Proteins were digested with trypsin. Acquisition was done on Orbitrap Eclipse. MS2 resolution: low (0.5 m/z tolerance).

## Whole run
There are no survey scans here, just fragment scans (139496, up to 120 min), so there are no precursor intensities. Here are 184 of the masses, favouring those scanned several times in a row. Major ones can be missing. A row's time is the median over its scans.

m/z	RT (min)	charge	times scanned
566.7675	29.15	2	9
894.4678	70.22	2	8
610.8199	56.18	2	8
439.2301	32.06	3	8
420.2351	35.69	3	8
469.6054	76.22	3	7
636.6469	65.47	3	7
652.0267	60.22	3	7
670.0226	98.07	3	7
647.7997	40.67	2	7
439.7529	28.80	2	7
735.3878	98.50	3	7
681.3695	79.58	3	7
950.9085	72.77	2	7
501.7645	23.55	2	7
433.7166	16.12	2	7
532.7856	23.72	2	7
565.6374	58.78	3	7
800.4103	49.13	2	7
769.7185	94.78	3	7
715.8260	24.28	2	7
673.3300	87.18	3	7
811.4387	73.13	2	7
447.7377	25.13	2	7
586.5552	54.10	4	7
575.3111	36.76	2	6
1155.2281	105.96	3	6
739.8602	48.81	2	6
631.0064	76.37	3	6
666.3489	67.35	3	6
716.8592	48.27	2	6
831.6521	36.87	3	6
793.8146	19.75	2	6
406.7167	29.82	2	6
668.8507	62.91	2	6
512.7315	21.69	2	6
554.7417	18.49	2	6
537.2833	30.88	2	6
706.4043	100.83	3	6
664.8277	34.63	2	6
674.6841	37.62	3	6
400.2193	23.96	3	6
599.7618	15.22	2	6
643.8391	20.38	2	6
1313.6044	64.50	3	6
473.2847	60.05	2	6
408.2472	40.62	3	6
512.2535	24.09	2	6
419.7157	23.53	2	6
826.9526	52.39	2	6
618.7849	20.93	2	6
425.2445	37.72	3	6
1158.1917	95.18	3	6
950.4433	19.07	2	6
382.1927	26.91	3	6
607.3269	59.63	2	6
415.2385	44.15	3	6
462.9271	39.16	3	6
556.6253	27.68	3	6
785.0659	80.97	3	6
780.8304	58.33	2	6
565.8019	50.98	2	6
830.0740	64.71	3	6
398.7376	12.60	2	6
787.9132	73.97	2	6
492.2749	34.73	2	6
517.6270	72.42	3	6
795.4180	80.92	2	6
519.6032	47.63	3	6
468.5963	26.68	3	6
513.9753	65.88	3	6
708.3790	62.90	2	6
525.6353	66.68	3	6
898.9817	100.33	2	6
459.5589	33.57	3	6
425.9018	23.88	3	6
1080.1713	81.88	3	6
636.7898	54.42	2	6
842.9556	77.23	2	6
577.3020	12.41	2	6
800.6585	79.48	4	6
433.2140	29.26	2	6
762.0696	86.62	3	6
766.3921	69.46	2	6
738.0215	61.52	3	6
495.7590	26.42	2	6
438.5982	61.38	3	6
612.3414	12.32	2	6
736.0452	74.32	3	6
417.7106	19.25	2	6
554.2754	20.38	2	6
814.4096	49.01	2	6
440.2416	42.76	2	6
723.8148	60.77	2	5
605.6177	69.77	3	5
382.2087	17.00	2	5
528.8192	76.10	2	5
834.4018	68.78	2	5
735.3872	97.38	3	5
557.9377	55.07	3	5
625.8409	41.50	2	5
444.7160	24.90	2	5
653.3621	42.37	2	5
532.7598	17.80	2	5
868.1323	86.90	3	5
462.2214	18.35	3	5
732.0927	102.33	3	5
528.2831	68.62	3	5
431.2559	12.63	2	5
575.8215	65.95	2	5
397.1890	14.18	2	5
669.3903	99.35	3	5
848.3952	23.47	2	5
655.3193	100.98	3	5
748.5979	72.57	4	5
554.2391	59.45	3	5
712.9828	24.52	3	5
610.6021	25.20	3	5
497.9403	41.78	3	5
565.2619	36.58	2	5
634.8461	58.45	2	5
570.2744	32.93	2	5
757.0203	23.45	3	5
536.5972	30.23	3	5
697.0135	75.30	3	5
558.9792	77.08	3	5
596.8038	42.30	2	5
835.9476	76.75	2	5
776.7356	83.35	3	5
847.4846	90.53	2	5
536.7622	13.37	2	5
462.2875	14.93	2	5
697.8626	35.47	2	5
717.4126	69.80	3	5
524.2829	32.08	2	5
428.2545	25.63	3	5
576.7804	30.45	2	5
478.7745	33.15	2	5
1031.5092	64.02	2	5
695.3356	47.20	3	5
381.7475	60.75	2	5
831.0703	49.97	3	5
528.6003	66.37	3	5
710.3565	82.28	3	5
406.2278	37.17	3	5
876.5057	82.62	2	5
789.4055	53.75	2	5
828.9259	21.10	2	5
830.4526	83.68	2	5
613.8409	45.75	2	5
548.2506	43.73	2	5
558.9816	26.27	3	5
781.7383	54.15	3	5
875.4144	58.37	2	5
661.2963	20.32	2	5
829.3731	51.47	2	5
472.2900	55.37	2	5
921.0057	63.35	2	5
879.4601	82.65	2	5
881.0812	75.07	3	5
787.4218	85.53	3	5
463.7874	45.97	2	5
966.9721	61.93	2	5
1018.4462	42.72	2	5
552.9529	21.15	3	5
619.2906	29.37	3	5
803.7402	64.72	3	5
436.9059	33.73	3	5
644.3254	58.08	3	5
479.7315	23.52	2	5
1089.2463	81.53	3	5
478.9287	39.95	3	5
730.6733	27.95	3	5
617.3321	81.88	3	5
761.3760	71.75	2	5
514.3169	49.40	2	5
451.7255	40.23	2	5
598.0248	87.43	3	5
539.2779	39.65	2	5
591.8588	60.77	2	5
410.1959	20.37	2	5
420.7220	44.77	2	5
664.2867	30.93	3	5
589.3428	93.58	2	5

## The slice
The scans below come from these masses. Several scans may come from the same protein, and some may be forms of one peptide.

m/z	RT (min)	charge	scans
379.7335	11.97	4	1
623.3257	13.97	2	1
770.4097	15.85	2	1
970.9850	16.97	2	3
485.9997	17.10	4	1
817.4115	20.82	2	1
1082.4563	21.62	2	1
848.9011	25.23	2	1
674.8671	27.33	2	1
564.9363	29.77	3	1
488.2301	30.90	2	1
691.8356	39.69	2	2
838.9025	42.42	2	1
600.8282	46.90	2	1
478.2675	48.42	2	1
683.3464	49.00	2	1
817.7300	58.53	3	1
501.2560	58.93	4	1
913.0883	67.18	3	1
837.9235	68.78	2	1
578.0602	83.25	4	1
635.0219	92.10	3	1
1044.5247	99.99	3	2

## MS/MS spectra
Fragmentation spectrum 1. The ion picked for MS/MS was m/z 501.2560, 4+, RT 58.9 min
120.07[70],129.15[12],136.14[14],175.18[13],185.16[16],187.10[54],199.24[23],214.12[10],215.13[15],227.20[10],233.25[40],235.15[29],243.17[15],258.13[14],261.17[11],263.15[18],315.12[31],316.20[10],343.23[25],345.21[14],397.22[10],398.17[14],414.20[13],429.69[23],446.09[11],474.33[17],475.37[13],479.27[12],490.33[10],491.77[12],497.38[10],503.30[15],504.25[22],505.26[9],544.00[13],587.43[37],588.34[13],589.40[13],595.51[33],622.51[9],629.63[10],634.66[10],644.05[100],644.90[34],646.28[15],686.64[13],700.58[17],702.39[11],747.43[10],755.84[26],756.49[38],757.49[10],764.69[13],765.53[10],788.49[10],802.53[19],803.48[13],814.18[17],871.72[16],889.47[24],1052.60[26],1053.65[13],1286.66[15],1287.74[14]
Peptide call: IFDVQLPHYSPSDEKAR
How sure: very high
Assignments:
- 175.18: y1
- 503.30: y4
- 802.53: y7
- 889.47: y8
- 1052.60: y9
- 595.51: y10^2
- 1286.66: y11
- 644.05: y11^2
- 700.58: y12^2
- 764.69: y13^2
- 814.18: y14^2
- 871.72: y15^2
- 261.17: b2
- 243.17: b2-H2O
- 233.25: a2
- 120.07: immonium F
- 136.14: immonium Y
- 1053.65: y9 13C
- 1287.74: y11 13C

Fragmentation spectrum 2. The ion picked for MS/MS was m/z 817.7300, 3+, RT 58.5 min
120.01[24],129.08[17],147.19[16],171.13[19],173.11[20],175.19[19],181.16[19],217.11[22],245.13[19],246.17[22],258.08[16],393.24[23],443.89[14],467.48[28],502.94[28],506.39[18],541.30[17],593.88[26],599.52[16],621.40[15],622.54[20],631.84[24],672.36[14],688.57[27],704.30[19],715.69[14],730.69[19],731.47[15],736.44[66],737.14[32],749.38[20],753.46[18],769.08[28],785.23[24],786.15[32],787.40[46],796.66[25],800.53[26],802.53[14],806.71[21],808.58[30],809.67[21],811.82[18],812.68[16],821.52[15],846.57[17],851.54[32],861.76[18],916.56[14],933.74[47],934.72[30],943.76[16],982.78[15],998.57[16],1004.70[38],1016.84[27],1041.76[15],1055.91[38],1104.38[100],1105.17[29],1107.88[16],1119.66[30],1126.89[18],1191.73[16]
Peptide call: M[+15.9949]PPPQAFTC[+57.0215]NTADAPSKDIFVK
How sure: very high
Assignments:
- 147.19: y1
- 246.17: y2
- 393.24: y3
- 506.39: y4
- 621.40: y5
- 749.38: y6
- 933.74: y8
- 467.48: y8^2
- 1004.70: y9
- 502.94: y9^2
- 1119.66: y10
- 1055.91: y19^2
- 704.30: y19^3
- 1104.38: y20^2
- 736.44: y20^3
- 245.13: b2
- 785.23: b7
- 808.58: b15^2
- 129.08: y1-H2O
- 622.54: b11-H2O^2
- 217.11: a2
- 811.82: parent-H2O^3
- 934.72: y8 13C

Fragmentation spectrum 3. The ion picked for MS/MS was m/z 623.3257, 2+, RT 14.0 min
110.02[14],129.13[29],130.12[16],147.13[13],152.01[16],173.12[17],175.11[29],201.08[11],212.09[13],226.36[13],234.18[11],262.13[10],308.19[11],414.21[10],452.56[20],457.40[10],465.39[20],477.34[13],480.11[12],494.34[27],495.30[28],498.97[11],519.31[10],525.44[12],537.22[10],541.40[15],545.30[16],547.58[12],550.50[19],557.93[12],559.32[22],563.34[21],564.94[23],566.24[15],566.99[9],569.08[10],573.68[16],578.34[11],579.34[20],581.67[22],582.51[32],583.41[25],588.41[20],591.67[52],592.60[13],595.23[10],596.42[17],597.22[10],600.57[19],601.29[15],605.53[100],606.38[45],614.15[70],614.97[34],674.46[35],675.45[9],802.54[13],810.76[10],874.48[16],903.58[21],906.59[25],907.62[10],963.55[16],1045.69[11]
Peptide call: TVNGLLGNDQSK
How sure: low
Assignments:
- 147.13: y1
- 234.18: y2
- 477.34: y4
- 874.48: y8
- 1045.69: y10
- 201.08: b2
- 129.13: y1-H2O
- 173.12: a2
- 457.40: a5 or y9-H2O^2
- 614.15: parent-H2O^2

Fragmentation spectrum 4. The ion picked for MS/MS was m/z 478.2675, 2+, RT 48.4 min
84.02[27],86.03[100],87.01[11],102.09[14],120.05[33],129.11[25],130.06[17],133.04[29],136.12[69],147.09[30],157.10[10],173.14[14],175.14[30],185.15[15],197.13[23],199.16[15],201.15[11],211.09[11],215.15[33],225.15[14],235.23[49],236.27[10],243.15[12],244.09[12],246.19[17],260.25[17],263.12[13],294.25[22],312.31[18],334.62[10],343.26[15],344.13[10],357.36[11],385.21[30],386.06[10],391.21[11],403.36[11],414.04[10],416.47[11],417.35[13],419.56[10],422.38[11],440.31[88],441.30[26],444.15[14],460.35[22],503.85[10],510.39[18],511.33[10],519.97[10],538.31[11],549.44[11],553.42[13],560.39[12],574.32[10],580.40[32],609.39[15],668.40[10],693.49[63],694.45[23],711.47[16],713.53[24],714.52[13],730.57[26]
Peptide call: ELC[+57.0215]LPPVK
How sure: very high
Assignments:
- 147.09: y1
- 246.19: y2
- 343.26: y3
- 440.31: y4
- 553.42: y5
- 713.53: y6
- 357.36: y6^2
- 243.15: b2
- 403.36: b3
- 129.11: y1-H2O
- 225.15: b2-H2O
- 385.21: b3-H2O
- 102.09: a1
- 215.15: a2
- 86.03: immonium L/I
- 386.06: b3-H2O 13C
- 441.30: y4 13C
- 714.52: y6 13C

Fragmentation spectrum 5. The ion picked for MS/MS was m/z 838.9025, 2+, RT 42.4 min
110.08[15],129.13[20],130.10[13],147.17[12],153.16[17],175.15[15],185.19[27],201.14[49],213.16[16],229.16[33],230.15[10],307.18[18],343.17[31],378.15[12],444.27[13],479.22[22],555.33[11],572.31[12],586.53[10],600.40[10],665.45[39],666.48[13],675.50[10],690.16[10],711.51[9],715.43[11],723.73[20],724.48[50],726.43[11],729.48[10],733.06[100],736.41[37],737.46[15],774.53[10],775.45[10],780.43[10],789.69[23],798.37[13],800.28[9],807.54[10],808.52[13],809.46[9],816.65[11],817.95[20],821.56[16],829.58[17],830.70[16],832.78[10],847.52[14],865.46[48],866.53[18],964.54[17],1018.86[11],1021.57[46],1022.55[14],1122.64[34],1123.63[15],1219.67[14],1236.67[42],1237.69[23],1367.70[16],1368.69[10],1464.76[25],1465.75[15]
Peptide call: VLPMNTGVEAGETAC[+57.0215]K
How sure: very high
Assignments:
- 147.17: y1
- 307.18: y2
- 378.15: y3
- 479.22: y4
- 665.45: y6
- 736.41: y7
- 865.46: y8
- 964.54: y9
- 1021.57: y10
- 1122.64: y11
- 1236.67: y12
- 1367.70: y13
- 1464.76: y14
- 733.06: y14^2
- 789.69: y15^2
- 213.16: b2
- 555.33: b5
- 129.13: y1-H2O
- 1219.67: y12-NH3
- 185.19: a2
- 666.48: y6 13C
- 737.46: y7 13C
- 866.53: y8 13C
- 1022.55: y10 13C
- 1123.63: y11 13C
- 1237.69: y12 13C
- 1368.69: y13 13C
- 1465.75: y14 13C

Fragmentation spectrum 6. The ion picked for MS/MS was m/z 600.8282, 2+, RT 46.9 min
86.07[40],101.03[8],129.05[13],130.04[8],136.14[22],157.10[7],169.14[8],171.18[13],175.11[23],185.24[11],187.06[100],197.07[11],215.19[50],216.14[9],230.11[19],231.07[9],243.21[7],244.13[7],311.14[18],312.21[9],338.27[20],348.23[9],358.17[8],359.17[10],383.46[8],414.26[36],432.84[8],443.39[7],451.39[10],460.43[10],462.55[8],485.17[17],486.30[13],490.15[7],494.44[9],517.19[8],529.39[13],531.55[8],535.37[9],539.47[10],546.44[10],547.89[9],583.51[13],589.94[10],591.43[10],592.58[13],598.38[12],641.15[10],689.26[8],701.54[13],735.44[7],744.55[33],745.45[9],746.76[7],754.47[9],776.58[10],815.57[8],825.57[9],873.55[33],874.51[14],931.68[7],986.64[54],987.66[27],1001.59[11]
Peptide call: TILESQDPLGK
How sure: high
Assignments:
- 414.26: y4
- 529.39: y5
- 744.55: y7
- 873.55: y8
- 986.64: y9
- 215.19: b2
- 86.07: immonium L/I
- 745.45: y7 13C
- 874.51: y8 13C
- 987.66: y9 13C

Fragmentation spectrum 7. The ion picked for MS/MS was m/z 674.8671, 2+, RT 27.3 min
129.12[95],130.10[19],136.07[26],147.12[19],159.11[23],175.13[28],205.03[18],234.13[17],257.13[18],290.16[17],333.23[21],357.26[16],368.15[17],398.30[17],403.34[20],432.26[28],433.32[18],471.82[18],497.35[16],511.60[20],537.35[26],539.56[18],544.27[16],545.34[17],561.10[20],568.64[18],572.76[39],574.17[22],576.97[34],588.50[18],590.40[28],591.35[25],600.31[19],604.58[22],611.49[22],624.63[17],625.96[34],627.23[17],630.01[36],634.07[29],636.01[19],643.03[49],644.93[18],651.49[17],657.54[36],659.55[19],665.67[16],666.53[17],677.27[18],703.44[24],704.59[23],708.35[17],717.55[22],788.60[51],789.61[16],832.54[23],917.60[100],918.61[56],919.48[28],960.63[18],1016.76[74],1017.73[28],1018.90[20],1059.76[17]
Peptide call: GM[+15.9949]KVELSTVNVR
How sure: very high
Assignments:
- 175.13: y1
- 588.50: y5
- 788.60: y7
- 917.60: y8
- 1016.76: y9
- 572.76: y10^2
- 205.03: b2
- 333.23: b3
- 432.26: b4
- 544.27: b5-NH3
- 789.61: y7 13C
- 918.61: y8 13C
- 1017.73: y9 13C

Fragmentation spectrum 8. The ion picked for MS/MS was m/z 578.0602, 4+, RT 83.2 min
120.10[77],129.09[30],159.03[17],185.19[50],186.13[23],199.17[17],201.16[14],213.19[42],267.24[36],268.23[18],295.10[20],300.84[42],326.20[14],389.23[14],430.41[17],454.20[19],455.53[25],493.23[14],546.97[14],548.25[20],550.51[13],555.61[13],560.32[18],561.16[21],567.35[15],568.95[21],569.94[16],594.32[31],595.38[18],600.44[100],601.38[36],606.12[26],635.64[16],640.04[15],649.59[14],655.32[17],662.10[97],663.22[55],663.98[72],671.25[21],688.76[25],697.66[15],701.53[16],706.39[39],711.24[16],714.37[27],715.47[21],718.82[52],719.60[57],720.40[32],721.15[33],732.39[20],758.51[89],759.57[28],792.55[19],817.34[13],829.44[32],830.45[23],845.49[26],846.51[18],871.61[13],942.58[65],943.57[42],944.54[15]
Peptide call: GKFNFPYKIDDILSAPDLQK
How sure: very high
Assignments:
- 600.44: y5
- 300.84: y5^2
- 671.25: y6
- 758.51: y7
- 871.61: y8
- 550.51: y10^2
- 594.32: b5
- 606.12: b10^2
- 129.09: y1-H2O
- 120.10: immonium F
- 601.38: y5 13C
- 759.57: y7 13C

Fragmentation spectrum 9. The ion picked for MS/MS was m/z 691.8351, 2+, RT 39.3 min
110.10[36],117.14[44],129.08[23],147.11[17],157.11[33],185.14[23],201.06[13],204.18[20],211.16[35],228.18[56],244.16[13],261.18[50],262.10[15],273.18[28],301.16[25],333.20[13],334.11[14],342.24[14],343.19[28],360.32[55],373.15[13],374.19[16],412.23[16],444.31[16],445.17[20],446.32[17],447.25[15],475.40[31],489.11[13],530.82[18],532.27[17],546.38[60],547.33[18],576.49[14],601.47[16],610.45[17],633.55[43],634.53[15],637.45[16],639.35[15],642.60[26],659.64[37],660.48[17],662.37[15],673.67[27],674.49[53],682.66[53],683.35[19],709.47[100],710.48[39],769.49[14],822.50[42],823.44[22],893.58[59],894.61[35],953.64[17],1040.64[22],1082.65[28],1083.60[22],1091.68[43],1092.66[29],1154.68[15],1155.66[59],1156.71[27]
Peptide call: VQN[+0.9840]M[+15.9949]ALYADVGGK
How sure: high
Assignments:
- 147.11: y1
- 204.18: y2
- 261.18: y3
- 360.32: y4
- 475.40: y5
- 546.38: y6
- 709.47: y7
- 822.50: y8
- 893.58: y9
- 1040.64: y10
- 1155.66: y11
- 642.60: y12^2
- 228.18: b2
- 343.19: b3
- 674.49: b6
- 342.24: y4-H2O
- 211.16: b2-NH3
- 682.66: parent-H2O^2
- 547.33: y6 13C
- 710.48: y7 13C
- 823.44: y8 13C
- 894.61: y9 13C
- 1156.71: y11 13C

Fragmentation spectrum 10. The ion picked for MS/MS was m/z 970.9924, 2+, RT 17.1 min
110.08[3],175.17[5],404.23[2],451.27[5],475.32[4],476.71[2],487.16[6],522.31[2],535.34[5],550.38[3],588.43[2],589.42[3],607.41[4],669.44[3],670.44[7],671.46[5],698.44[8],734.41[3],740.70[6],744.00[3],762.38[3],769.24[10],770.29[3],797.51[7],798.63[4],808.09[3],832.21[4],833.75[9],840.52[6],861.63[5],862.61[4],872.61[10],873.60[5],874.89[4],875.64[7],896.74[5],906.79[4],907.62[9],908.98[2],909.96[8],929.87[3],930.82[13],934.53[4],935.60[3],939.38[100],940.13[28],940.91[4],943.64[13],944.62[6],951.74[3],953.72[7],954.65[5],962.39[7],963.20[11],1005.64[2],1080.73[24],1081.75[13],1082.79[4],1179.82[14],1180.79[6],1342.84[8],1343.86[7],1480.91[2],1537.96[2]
Peptide call: KM[+15.9949]EGHYVHAGNIIATQR
How sure: very high
Assignments:
- 175.17: y1
- 404.23: y3
- 475.32: y4
- 588.43: y5
- 872.61: y8
- 943.64: y9
- 1080.73: y10
- 1179.82: y11
- 1342.84: y12
- 740.70: y13^2
- 769.24: y14^2
- 833.75: y15^2
- 762.38: b6
- 861.63: b7
- 1537.96: b14
- 797.51: y7-H2O
- 734.41: a6
- 110.08: immonium H
- 873.60: y8 13C
- 944.62: y9 13C
- 1081.75: y10 13C
- 1180.79: y11 13C
- 1343.86: y12 13C

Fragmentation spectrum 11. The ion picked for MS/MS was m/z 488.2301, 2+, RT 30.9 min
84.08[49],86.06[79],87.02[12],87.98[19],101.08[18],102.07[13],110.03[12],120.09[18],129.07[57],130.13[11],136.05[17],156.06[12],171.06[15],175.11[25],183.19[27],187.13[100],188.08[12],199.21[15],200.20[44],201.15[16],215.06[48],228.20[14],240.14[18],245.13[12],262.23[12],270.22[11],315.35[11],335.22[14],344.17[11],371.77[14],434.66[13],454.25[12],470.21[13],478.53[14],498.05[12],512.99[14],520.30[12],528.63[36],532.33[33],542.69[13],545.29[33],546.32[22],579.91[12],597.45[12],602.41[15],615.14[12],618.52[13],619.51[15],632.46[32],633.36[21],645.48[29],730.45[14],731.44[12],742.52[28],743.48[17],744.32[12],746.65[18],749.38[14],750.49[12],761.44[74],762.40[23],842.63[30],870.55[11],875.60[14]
Peptide call: DVESPSWR
How sure: high
Assignments:
- 175.11: y1
- 545.29: y4
- 632.46: y5
- 761.44: y6
- 215.06: b2
- 344.17: b3
- 87.98: a1
- 187.13: a2
- 762.40: y6 13C

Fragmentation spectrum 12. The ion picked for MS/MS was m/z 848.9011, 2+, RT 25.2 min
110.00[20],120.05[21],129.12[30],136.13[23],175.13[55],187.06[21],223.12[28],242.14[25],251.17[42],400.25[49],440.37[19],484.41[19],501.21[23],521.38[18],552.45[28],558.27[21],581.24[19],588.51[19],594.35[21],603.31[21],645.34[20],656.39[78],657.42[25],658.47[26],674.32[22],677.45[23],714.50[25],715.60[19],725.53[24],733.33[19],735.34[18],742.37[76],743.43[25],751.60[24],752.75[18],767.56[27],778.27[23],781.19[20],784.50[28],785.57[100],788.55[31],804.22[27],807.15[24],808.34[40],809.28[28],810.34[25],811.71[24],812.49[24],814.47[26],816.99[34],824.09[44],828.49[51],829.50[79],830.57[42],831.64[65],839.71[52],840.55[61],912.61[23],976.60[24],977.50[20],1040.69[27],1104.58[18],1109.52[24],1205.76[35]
Peptide call: SYLQTQM[+15.9949]SPGSTPQR
How sure: very high
Assignments:
- 175.13: y1
- 400.25: y3
- 501.21: y4
- 645.34: y6
- 742.37: y7
- 829.50: y8
- 976.60: y9
- 1104.58: y10
- 1205.76: y11
- 603.31: y11^2
- 251.17: b2
- 1109.52: b10
- 223.12: a2
- 839.71: parent-H2O^2
- 136.13: immonium Y
- 743.43: y7 13C
- 830.57: y8 13C

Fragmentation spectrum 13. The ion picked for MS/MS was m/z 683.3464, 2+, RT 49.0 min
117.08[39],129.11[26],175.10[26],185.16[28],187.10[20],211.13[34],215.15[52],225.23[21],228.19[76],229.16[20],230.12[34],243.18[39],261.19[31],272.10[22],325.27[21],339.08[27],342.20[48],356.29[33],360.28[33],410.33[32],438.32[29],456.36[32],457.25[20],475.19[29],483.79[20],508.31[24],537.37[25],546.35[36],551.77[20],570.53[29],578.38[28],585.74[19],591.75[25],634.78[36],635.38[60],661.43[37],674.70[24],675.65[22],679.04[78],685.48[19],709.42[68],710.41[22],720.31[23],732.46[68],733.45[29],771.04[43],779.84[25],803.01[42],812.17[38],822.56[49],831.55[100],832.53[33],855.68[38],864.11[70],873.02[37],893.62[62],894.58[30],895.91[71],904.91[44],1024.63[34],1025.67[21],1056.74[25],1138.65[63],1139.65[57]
Relative to scan 9, this peptide measures about 16.98 Da lighter. Shared peaks include scan 9's b2, y3, y4, y5, y6, y7, y8 and y9. Shifted by that mass: scan 9's y11 to 1138.65.
Peptide call: VQNMALYADVGGK
How sure: very high
Assignments:
- 261.19: y3
- 360.28: y4
- 475.19: y5
- 546.35: y6
- 709.42: y7
- 822.56: y8
- 893.62: y9
- 1024.63: y10
- 1138.65: y11
- 228.19: b2
- 342.20: b3
- 129.11: y1-H2O
- 187.10: y2-NH3
- 243.18: y3-H2O
- 438.32: y9-H2O^2
- 211.13: b2-NH3
- 325.27: b3-NH3
- 674.70: parent-H2O^2
- 710.41: y7 13C
- 894.58: y9 13C
- 1025.67: y10 13C
- 1139.65: y11 13C

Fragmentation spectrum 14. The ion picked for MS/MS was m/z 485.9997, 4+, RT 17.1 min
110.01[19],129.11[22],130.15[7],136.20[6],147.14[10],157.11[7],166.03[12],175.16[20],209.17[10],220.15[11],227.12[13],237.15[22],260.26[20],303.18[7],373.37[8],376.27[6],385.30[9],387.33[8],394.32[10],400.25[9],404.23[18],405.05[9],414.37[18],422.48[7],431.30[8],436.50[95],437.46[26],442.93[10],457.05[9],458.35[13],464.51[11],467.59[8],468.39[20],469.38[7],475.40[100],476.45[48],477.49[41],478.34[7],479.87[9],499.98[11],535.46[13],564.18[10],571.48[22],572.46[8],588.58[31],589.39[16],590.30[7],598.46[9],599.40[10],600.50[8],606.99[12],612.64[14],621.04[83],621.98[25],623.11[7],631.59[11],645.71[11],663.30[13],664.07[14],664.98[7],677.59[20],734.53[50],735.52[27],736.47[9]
The same neutral mass as scan 10, at another charge and at about the same time. Shared peaks include scan 10's y1, y3, y4 and y5.
Peptide call: KM[+15.9949]EGHYVHAGNIIATQR
How sure: very high
Assignments:
- 175.16: y1
- 303.18: y2
- 404.23: y3
- 475.40: y4
- 588.58: y5
- 436.50: y8^2
- 599.40: b5
- 431.30: b7^2
- 499.98: b8^2
- 535.46: b9^2
- 621.04: b11^2
- 677.59: b12^2
- 157.11: y1-H2O
- 458.35: y4-NH3
- 387.33: b3-H2O or y3-NH3
- 110.01: immonium H
- 136.20: immonium Y

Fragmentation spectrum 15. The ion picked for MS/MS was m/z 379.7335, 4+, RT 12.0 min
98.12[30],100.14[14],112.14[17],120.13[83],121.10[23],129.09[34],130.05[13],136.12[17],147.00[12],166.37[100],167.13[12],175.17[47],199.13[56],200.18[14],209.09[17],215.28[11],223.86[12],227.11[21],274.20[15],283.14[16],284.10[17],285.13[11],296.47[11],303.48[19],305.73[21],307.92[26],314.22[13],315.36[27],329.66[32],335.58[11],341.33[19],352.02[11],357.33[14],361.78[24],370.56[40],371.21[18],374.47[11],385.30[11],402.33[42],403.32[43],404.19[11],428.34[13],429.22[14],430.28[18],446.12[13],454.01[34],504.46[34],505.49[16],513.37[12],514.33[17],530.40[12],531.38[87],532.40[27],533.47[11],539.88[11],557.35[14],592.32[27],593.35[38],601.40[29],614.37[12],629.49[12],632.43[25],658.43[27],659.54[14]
Peptide call: RTVPILFASTVRR
How sure: low
Assignments:
- 175.17: y1
- 166.37: y2^2
- 430.28: y3
- 531.38: y4
- 357.33: b3
- 593.35: b11^2
- 129.09: a1
- 120.13: immonium F
- 532.40: y4 13C

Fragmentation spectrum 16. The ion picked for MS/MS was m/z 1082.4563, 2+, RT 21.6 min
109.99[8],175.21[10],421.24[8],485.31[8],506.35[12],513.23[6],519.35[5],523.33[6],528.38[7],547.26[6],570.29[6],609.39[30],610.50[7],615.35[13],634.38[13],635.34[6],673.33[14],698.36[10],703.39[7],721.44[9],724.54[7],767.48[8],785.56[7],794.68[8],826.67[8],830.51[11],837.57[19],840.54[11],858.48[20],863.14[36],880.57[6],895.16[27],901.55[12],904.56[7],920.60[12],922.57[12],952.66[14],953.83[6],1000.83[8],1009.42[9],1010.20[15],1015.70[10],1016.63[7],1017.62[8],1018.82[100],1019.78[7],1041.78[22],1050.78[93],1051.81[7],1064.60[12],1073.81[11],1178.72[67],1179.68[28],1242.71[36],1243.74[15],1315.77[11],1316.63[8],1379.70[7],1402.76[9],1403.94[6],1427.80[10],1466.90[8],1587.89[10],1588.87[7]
Peptide call: LM[+15.9949]DHGQSHPEDIDM[+15.9949]YSTR
How sure: very high
Assignments:
- 175.21: y1
- 673.33: y5
- 901.55: y7
- 1242.71: y10
- 1379.70: y11
- 1466.90: y12
- 826.67: y14^2
- 895.16: y15^2
- 952.66: y16^2
- 513.23: b4
- 570.29: b5
- 698.36: b6
- 785.56: b7
- 922.57: b8
- 767.48: b7-H2O
- 904.56: b8-H2O
- 485.31: a4
- 1073.81: parent-H2O^2
- 109.99: immonium H
- 1243.74: y10 13C

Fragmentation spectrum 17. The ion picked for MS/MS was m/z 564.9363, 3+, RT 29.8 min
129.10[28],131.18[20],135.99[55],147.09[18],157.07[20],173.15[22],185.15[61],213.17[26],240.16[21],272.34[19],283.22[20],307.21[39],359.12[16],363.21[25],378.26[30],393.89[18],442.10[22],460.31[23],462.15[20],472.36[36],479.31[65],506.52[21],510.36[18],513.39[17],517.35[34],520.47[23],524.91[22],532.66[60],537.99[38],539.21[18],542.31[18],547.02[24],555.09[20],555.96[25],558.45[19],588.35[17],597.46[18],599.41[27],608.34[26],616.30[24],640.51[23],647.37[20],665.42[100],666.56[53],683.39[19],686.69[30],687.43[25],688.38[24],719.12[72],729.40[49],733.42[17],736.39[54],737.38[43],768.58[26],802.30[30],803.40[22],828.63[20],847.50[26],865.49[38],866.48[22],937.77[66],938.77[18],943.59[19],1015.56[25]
Compared with scan 5, the neutral mass is about 16.00 Da heavier. The peaks in common include scan 5's b2, y1, y2, y3, y4, y6, y7 and y8.
Peptide call: VLPM[+15.9949]NTGVEAGETAC[+57.0215]K
How sure: very high
Assignments:
- 147.09: y1
- 307.21: y2
- 378.26: y3
- 479.31: y4
- 240.16: y4^2
- 608.34: y5
- 665.42: y6
- 736.39: y7
- 865.49: y8
- 213.17: b2
- 729.40: b7
- 828.63: b8
- 647.37: y6-H2O
- 185.15: a2
- 666.56: y6 13C
- 866.48: y8 13C

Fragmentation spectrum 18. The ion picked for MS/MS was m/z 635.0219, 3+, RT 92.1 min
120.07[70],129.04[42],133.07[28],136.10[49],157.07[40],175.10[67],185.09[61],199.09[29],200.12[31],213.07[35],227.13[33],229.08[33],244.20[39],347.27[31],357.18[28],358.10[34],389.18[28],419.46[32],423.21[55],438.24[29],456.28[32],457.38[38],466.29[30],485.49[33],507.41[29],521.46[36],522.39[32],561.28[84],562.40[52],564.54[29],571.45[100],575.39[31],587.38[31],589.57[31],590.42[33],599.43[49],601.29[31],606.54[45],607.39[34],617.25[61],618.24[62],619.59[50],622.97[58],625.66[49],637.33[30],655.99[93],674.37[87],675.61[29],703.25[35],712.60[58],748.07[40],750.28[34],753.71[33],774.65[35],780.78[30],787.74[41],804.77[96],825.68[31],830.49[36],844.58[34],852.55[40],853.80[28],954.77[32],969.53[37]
Peptide call: AGKDLVSSLTSGLLTIGDR
How sure: high
Assignments:
- 175.10: y1
- 347.27: y3
- 561.28: y5
- 674.37: y6
- 844.58: y8
- 466.29: y9^2
- 129.04: b2
- 157.07: y1-H2O
- 564.54: y11-H2O^2
- 229.08: a3

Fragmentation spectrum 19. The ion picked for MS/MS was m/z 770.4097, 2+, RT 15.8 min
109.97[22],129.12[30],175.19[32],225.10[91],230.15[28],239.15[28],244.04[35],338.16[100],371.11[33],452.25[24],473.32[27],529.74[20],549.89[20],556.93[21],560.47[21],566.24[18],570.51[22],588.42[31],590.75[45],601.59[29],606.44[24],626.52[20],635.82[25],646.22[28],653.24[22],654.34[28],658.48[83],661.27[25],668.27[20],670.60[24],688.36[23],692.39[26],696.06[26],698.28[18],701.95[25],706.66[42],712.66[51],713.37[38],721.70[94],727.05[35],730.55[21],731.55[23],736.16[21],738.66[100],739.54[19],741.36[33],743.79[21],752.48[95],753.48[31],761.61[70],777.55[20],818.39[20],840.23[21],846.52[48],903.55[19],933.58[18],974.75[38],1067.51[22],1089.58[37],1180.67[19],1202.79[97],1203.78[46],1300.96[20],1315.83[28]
Peptide call: SHIIDKEEDIGKR
How sure: very high
Assignments:
- 175.19: y1
- 473.32: y4
- 588.42: y5
- 846.52: y7
- 974.75: y8
- 1089.58: y9
- 1202.79: y10
- 1315.83: y11
- 658.48: y11^2
- 727.05: y12^2
- 225.10: b2
- 338.16: b3
- 566.24: b5
- 1067.51: b9
- 1180.67: b10
- 761.61: parent-H2O^2
- 109.97: immonium H
- 1203.78: y10 13C

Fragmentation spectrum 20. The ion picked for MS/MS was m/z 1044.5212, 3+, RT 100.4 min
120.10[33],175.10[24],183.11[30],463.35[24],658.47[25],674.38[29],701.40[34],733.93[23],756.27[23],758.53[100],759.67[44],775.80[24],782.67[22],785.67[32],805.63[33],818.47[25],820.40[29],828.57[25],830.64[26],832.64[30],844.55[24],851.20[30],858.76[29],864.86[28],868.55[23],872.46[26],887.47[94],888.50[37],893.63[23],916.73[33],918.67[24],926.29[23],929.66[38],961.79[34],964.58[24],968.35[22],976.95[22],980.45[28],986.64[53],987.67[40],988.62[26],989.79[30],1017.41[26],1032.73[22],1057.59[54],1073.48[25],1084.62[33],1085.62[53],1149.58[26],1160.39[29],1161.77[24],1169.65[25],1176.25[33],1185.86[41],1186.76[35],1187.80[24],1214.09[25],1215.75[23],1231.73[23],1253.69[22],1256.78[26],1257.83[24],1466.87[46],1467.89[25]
Peptide call: DVVFNYLHATAFQ[+0.9840]GTPLAQAVEGPSENVR
How sure: low
Next best: DVVFNYLHATAFQGTPLAQ[+0.9840]AVEGPSENVR - very low; DVVFNYLHATAFQGTPLAQAVEGPSENVR selected as M+1 - very low; DVVFN[+0.9840]YLHATAFQGTPLAQAVEGPSENVR - very low
Assignments, taking the likeliest candidate:
- 175.10: y1
- 701.40: y6
- 758.53: y7
- 887.47: y8
- 1057.59: y10
- 1185.86: y11
- 1256.78: y12
- 1466.87: y14
- 733.93: y14^2
- 1231.73: b11
- 1073.48: b20^2
- 868.55: y17-H2O^2
- 929.66: b17-H2O^2
- 986.64: y9 or y19^2
- 120.10: immonium F
- 759.67: y7 13C
- 888.50: y8 13C
- 1186.76: y11 13C
- 1257.83: y12 13C
- 1467.89: y14 13C

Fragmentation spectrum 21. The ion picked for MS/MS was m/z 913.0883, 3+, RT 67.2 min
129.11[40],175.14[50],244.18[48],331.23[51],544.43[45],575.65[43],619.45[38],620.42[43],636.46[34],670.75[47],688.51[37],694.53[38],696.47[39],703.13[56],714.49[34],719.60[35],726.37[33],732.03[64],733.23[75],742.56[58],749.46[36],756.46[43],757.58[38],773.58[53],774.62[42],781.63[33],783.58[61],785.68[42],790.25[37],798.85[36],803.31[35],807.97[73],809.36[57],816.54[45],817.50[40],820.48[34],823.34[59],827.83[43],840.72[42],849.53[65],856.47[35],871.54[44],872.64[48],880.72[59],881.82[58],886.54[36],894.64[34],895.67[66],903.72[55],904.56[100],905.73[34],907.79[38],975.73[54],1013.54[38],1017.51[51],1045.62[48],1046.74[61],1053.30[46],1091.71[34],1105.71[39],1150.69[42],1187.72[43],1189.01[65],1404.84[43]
Peptide call: VC[+57.0215]QSNLAWSGTEPTC[+57.0215]AAM[+15.9949]NVNVGVR
How sure: high
Assignments:
- 175.14: y1
- 331.23: y3
- 544.43: y5
- 904.56: y8
- 975.73: y9
- 1404.84: y13
- 703.13: y13^2
- 773.58: b7
- 1046.74: y10 or b9
- 905.73: y8 13C

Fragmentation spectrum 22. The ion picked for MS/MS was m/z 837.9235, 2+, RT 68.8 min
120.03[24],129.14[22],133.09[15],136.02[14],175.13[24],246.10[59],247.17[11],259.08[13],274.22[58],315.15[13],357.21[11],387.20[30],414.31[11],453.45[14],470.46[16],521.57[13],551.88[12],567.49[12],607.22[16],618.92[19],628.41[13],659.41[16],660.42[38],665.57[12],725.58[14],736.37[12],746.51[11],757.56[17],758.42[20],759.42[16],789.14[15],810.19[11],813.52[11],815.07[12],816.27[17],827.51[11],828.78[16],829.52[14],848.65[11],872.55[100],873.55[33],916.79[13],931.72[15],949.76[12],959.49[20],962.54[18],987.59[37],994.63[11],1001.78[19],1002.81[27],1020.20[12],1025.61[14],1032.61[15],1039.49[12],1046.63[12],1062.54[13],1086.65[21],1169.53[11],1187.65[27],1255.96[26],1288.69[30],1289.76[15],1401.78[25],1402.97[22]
Peptide call: C[+57.0215]ILTTVDPDTGVIDR
How sure: very high
Assignments:
- 175.13: y1
- 660.42: y6
- 872.55: y8
- 987.59: y9
- 1086.65: y10
- 1187.65: y11
- 1288.69: y12
- 1401.78: y13
- 274.22: b2
- 387.20: b3
- 133.09: a1
- 246.10: a2
- 873.55: y8 13C
- 1289.76: y12 13C
- 1402.97: y13 13C

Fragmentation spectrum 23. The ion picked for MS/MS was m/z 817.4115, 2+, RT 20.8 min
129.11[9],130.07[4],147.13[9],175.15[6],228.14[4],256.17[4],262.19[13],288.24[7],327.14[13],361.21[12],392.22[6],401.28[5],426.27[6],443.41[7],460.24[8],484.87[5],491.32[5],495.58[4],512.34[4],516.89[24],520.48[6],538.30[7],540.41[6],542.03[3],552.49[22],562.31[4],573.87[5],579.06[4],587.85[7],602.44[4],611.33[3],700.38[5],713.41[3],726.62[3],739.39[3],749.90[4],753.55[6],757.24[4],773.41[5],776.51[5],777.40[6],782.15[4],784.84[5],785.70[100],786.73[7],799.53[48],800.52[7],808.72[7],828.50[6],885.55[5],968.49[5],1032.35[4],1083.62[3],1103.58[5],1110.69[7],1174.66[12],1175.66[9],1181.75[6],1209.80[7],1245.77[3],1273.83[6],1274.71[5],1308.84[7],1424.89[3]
Peptide call: RAAQLC[+57.0215]GAGM[+15.9949]AAVVDK
How sure: very high
Assignments:
- 147.13: y1
- 262.19: y2
- 361.21: y3
- 460.24: y4
- 602.44: y6
- 228.14: b2
- 540.41: b5
- 700.38: b6
- 828.50: b8
- 885.55: b9
- 1032.35: b10
- 516.89: b10^2
- 1103.58: b11
- 552.49: b11^2
- 1174.66: b12
- 512.34: a5
- 129.11: a1 or y1-H2O
- 1175.66: b12 13C

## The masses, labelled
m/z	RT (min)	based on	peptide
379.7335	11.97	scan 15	RTVPILFASTVRR (uncertain)
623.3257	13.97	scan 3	TVNGLLGNDQSK (uncertain)
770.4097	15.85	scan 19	SHIIDKEEDIGKR
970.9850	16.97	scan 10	KM[+15.9949]EGHYVHAGNIIATQR
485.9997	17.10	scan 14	KM[+15.9949]EGHYVHAGNIIATQR
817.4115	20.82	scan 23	RAAQLC[+57.0215]GAGM[+15.9949]AAVVDK
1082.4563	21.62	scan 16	LM[+15.9949]DHGQSHPEDIDM[+15.9949]YSTR
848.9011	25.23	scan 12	SYLQTQM[+15.9949]SPGSTPQR
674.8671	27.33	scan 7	GM[+15.9949]KVELSTVNVR
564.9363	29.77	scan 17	VLPM[+15.9949]NTGVEAGETAC[+57.0215]K
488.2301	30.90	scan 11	DVESPSWR
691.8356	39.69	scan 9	VQN[+0.9840]M[+15.9949]ALYADVGGK
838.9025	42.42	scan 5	VLPMNTGVEAGETAC[+57.0215]K
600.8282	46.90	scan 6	TILESQDPLGK
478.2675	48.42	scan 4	ELC[+57.0215]LPPVK
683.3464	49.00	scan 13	VQNMALYADVGGK
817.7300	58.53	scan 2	M[+15.9949]PPPQAFTC[+57.0215]NTADAPSKDIFVK
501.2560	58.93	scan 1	IFDVQLPHYSPSDEKAR
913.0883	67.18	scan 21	VC[+57.0215]QSNLAWSGTEPTC[+57.0215]AAM[+15.9949]NVNVGVR
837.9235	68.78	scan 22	C[+57.0215]ILTTVDPDTGVIDR
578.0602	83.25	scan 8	GKFNFPYKIDDILSAPDLQK
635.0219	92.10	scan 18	AGKDLVSSLTSGLLTIGDR
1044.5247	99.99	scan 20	DVVFNYLHATAFQ[+0.9840]GTPLAQAVEGPSENVR (modification uncertain)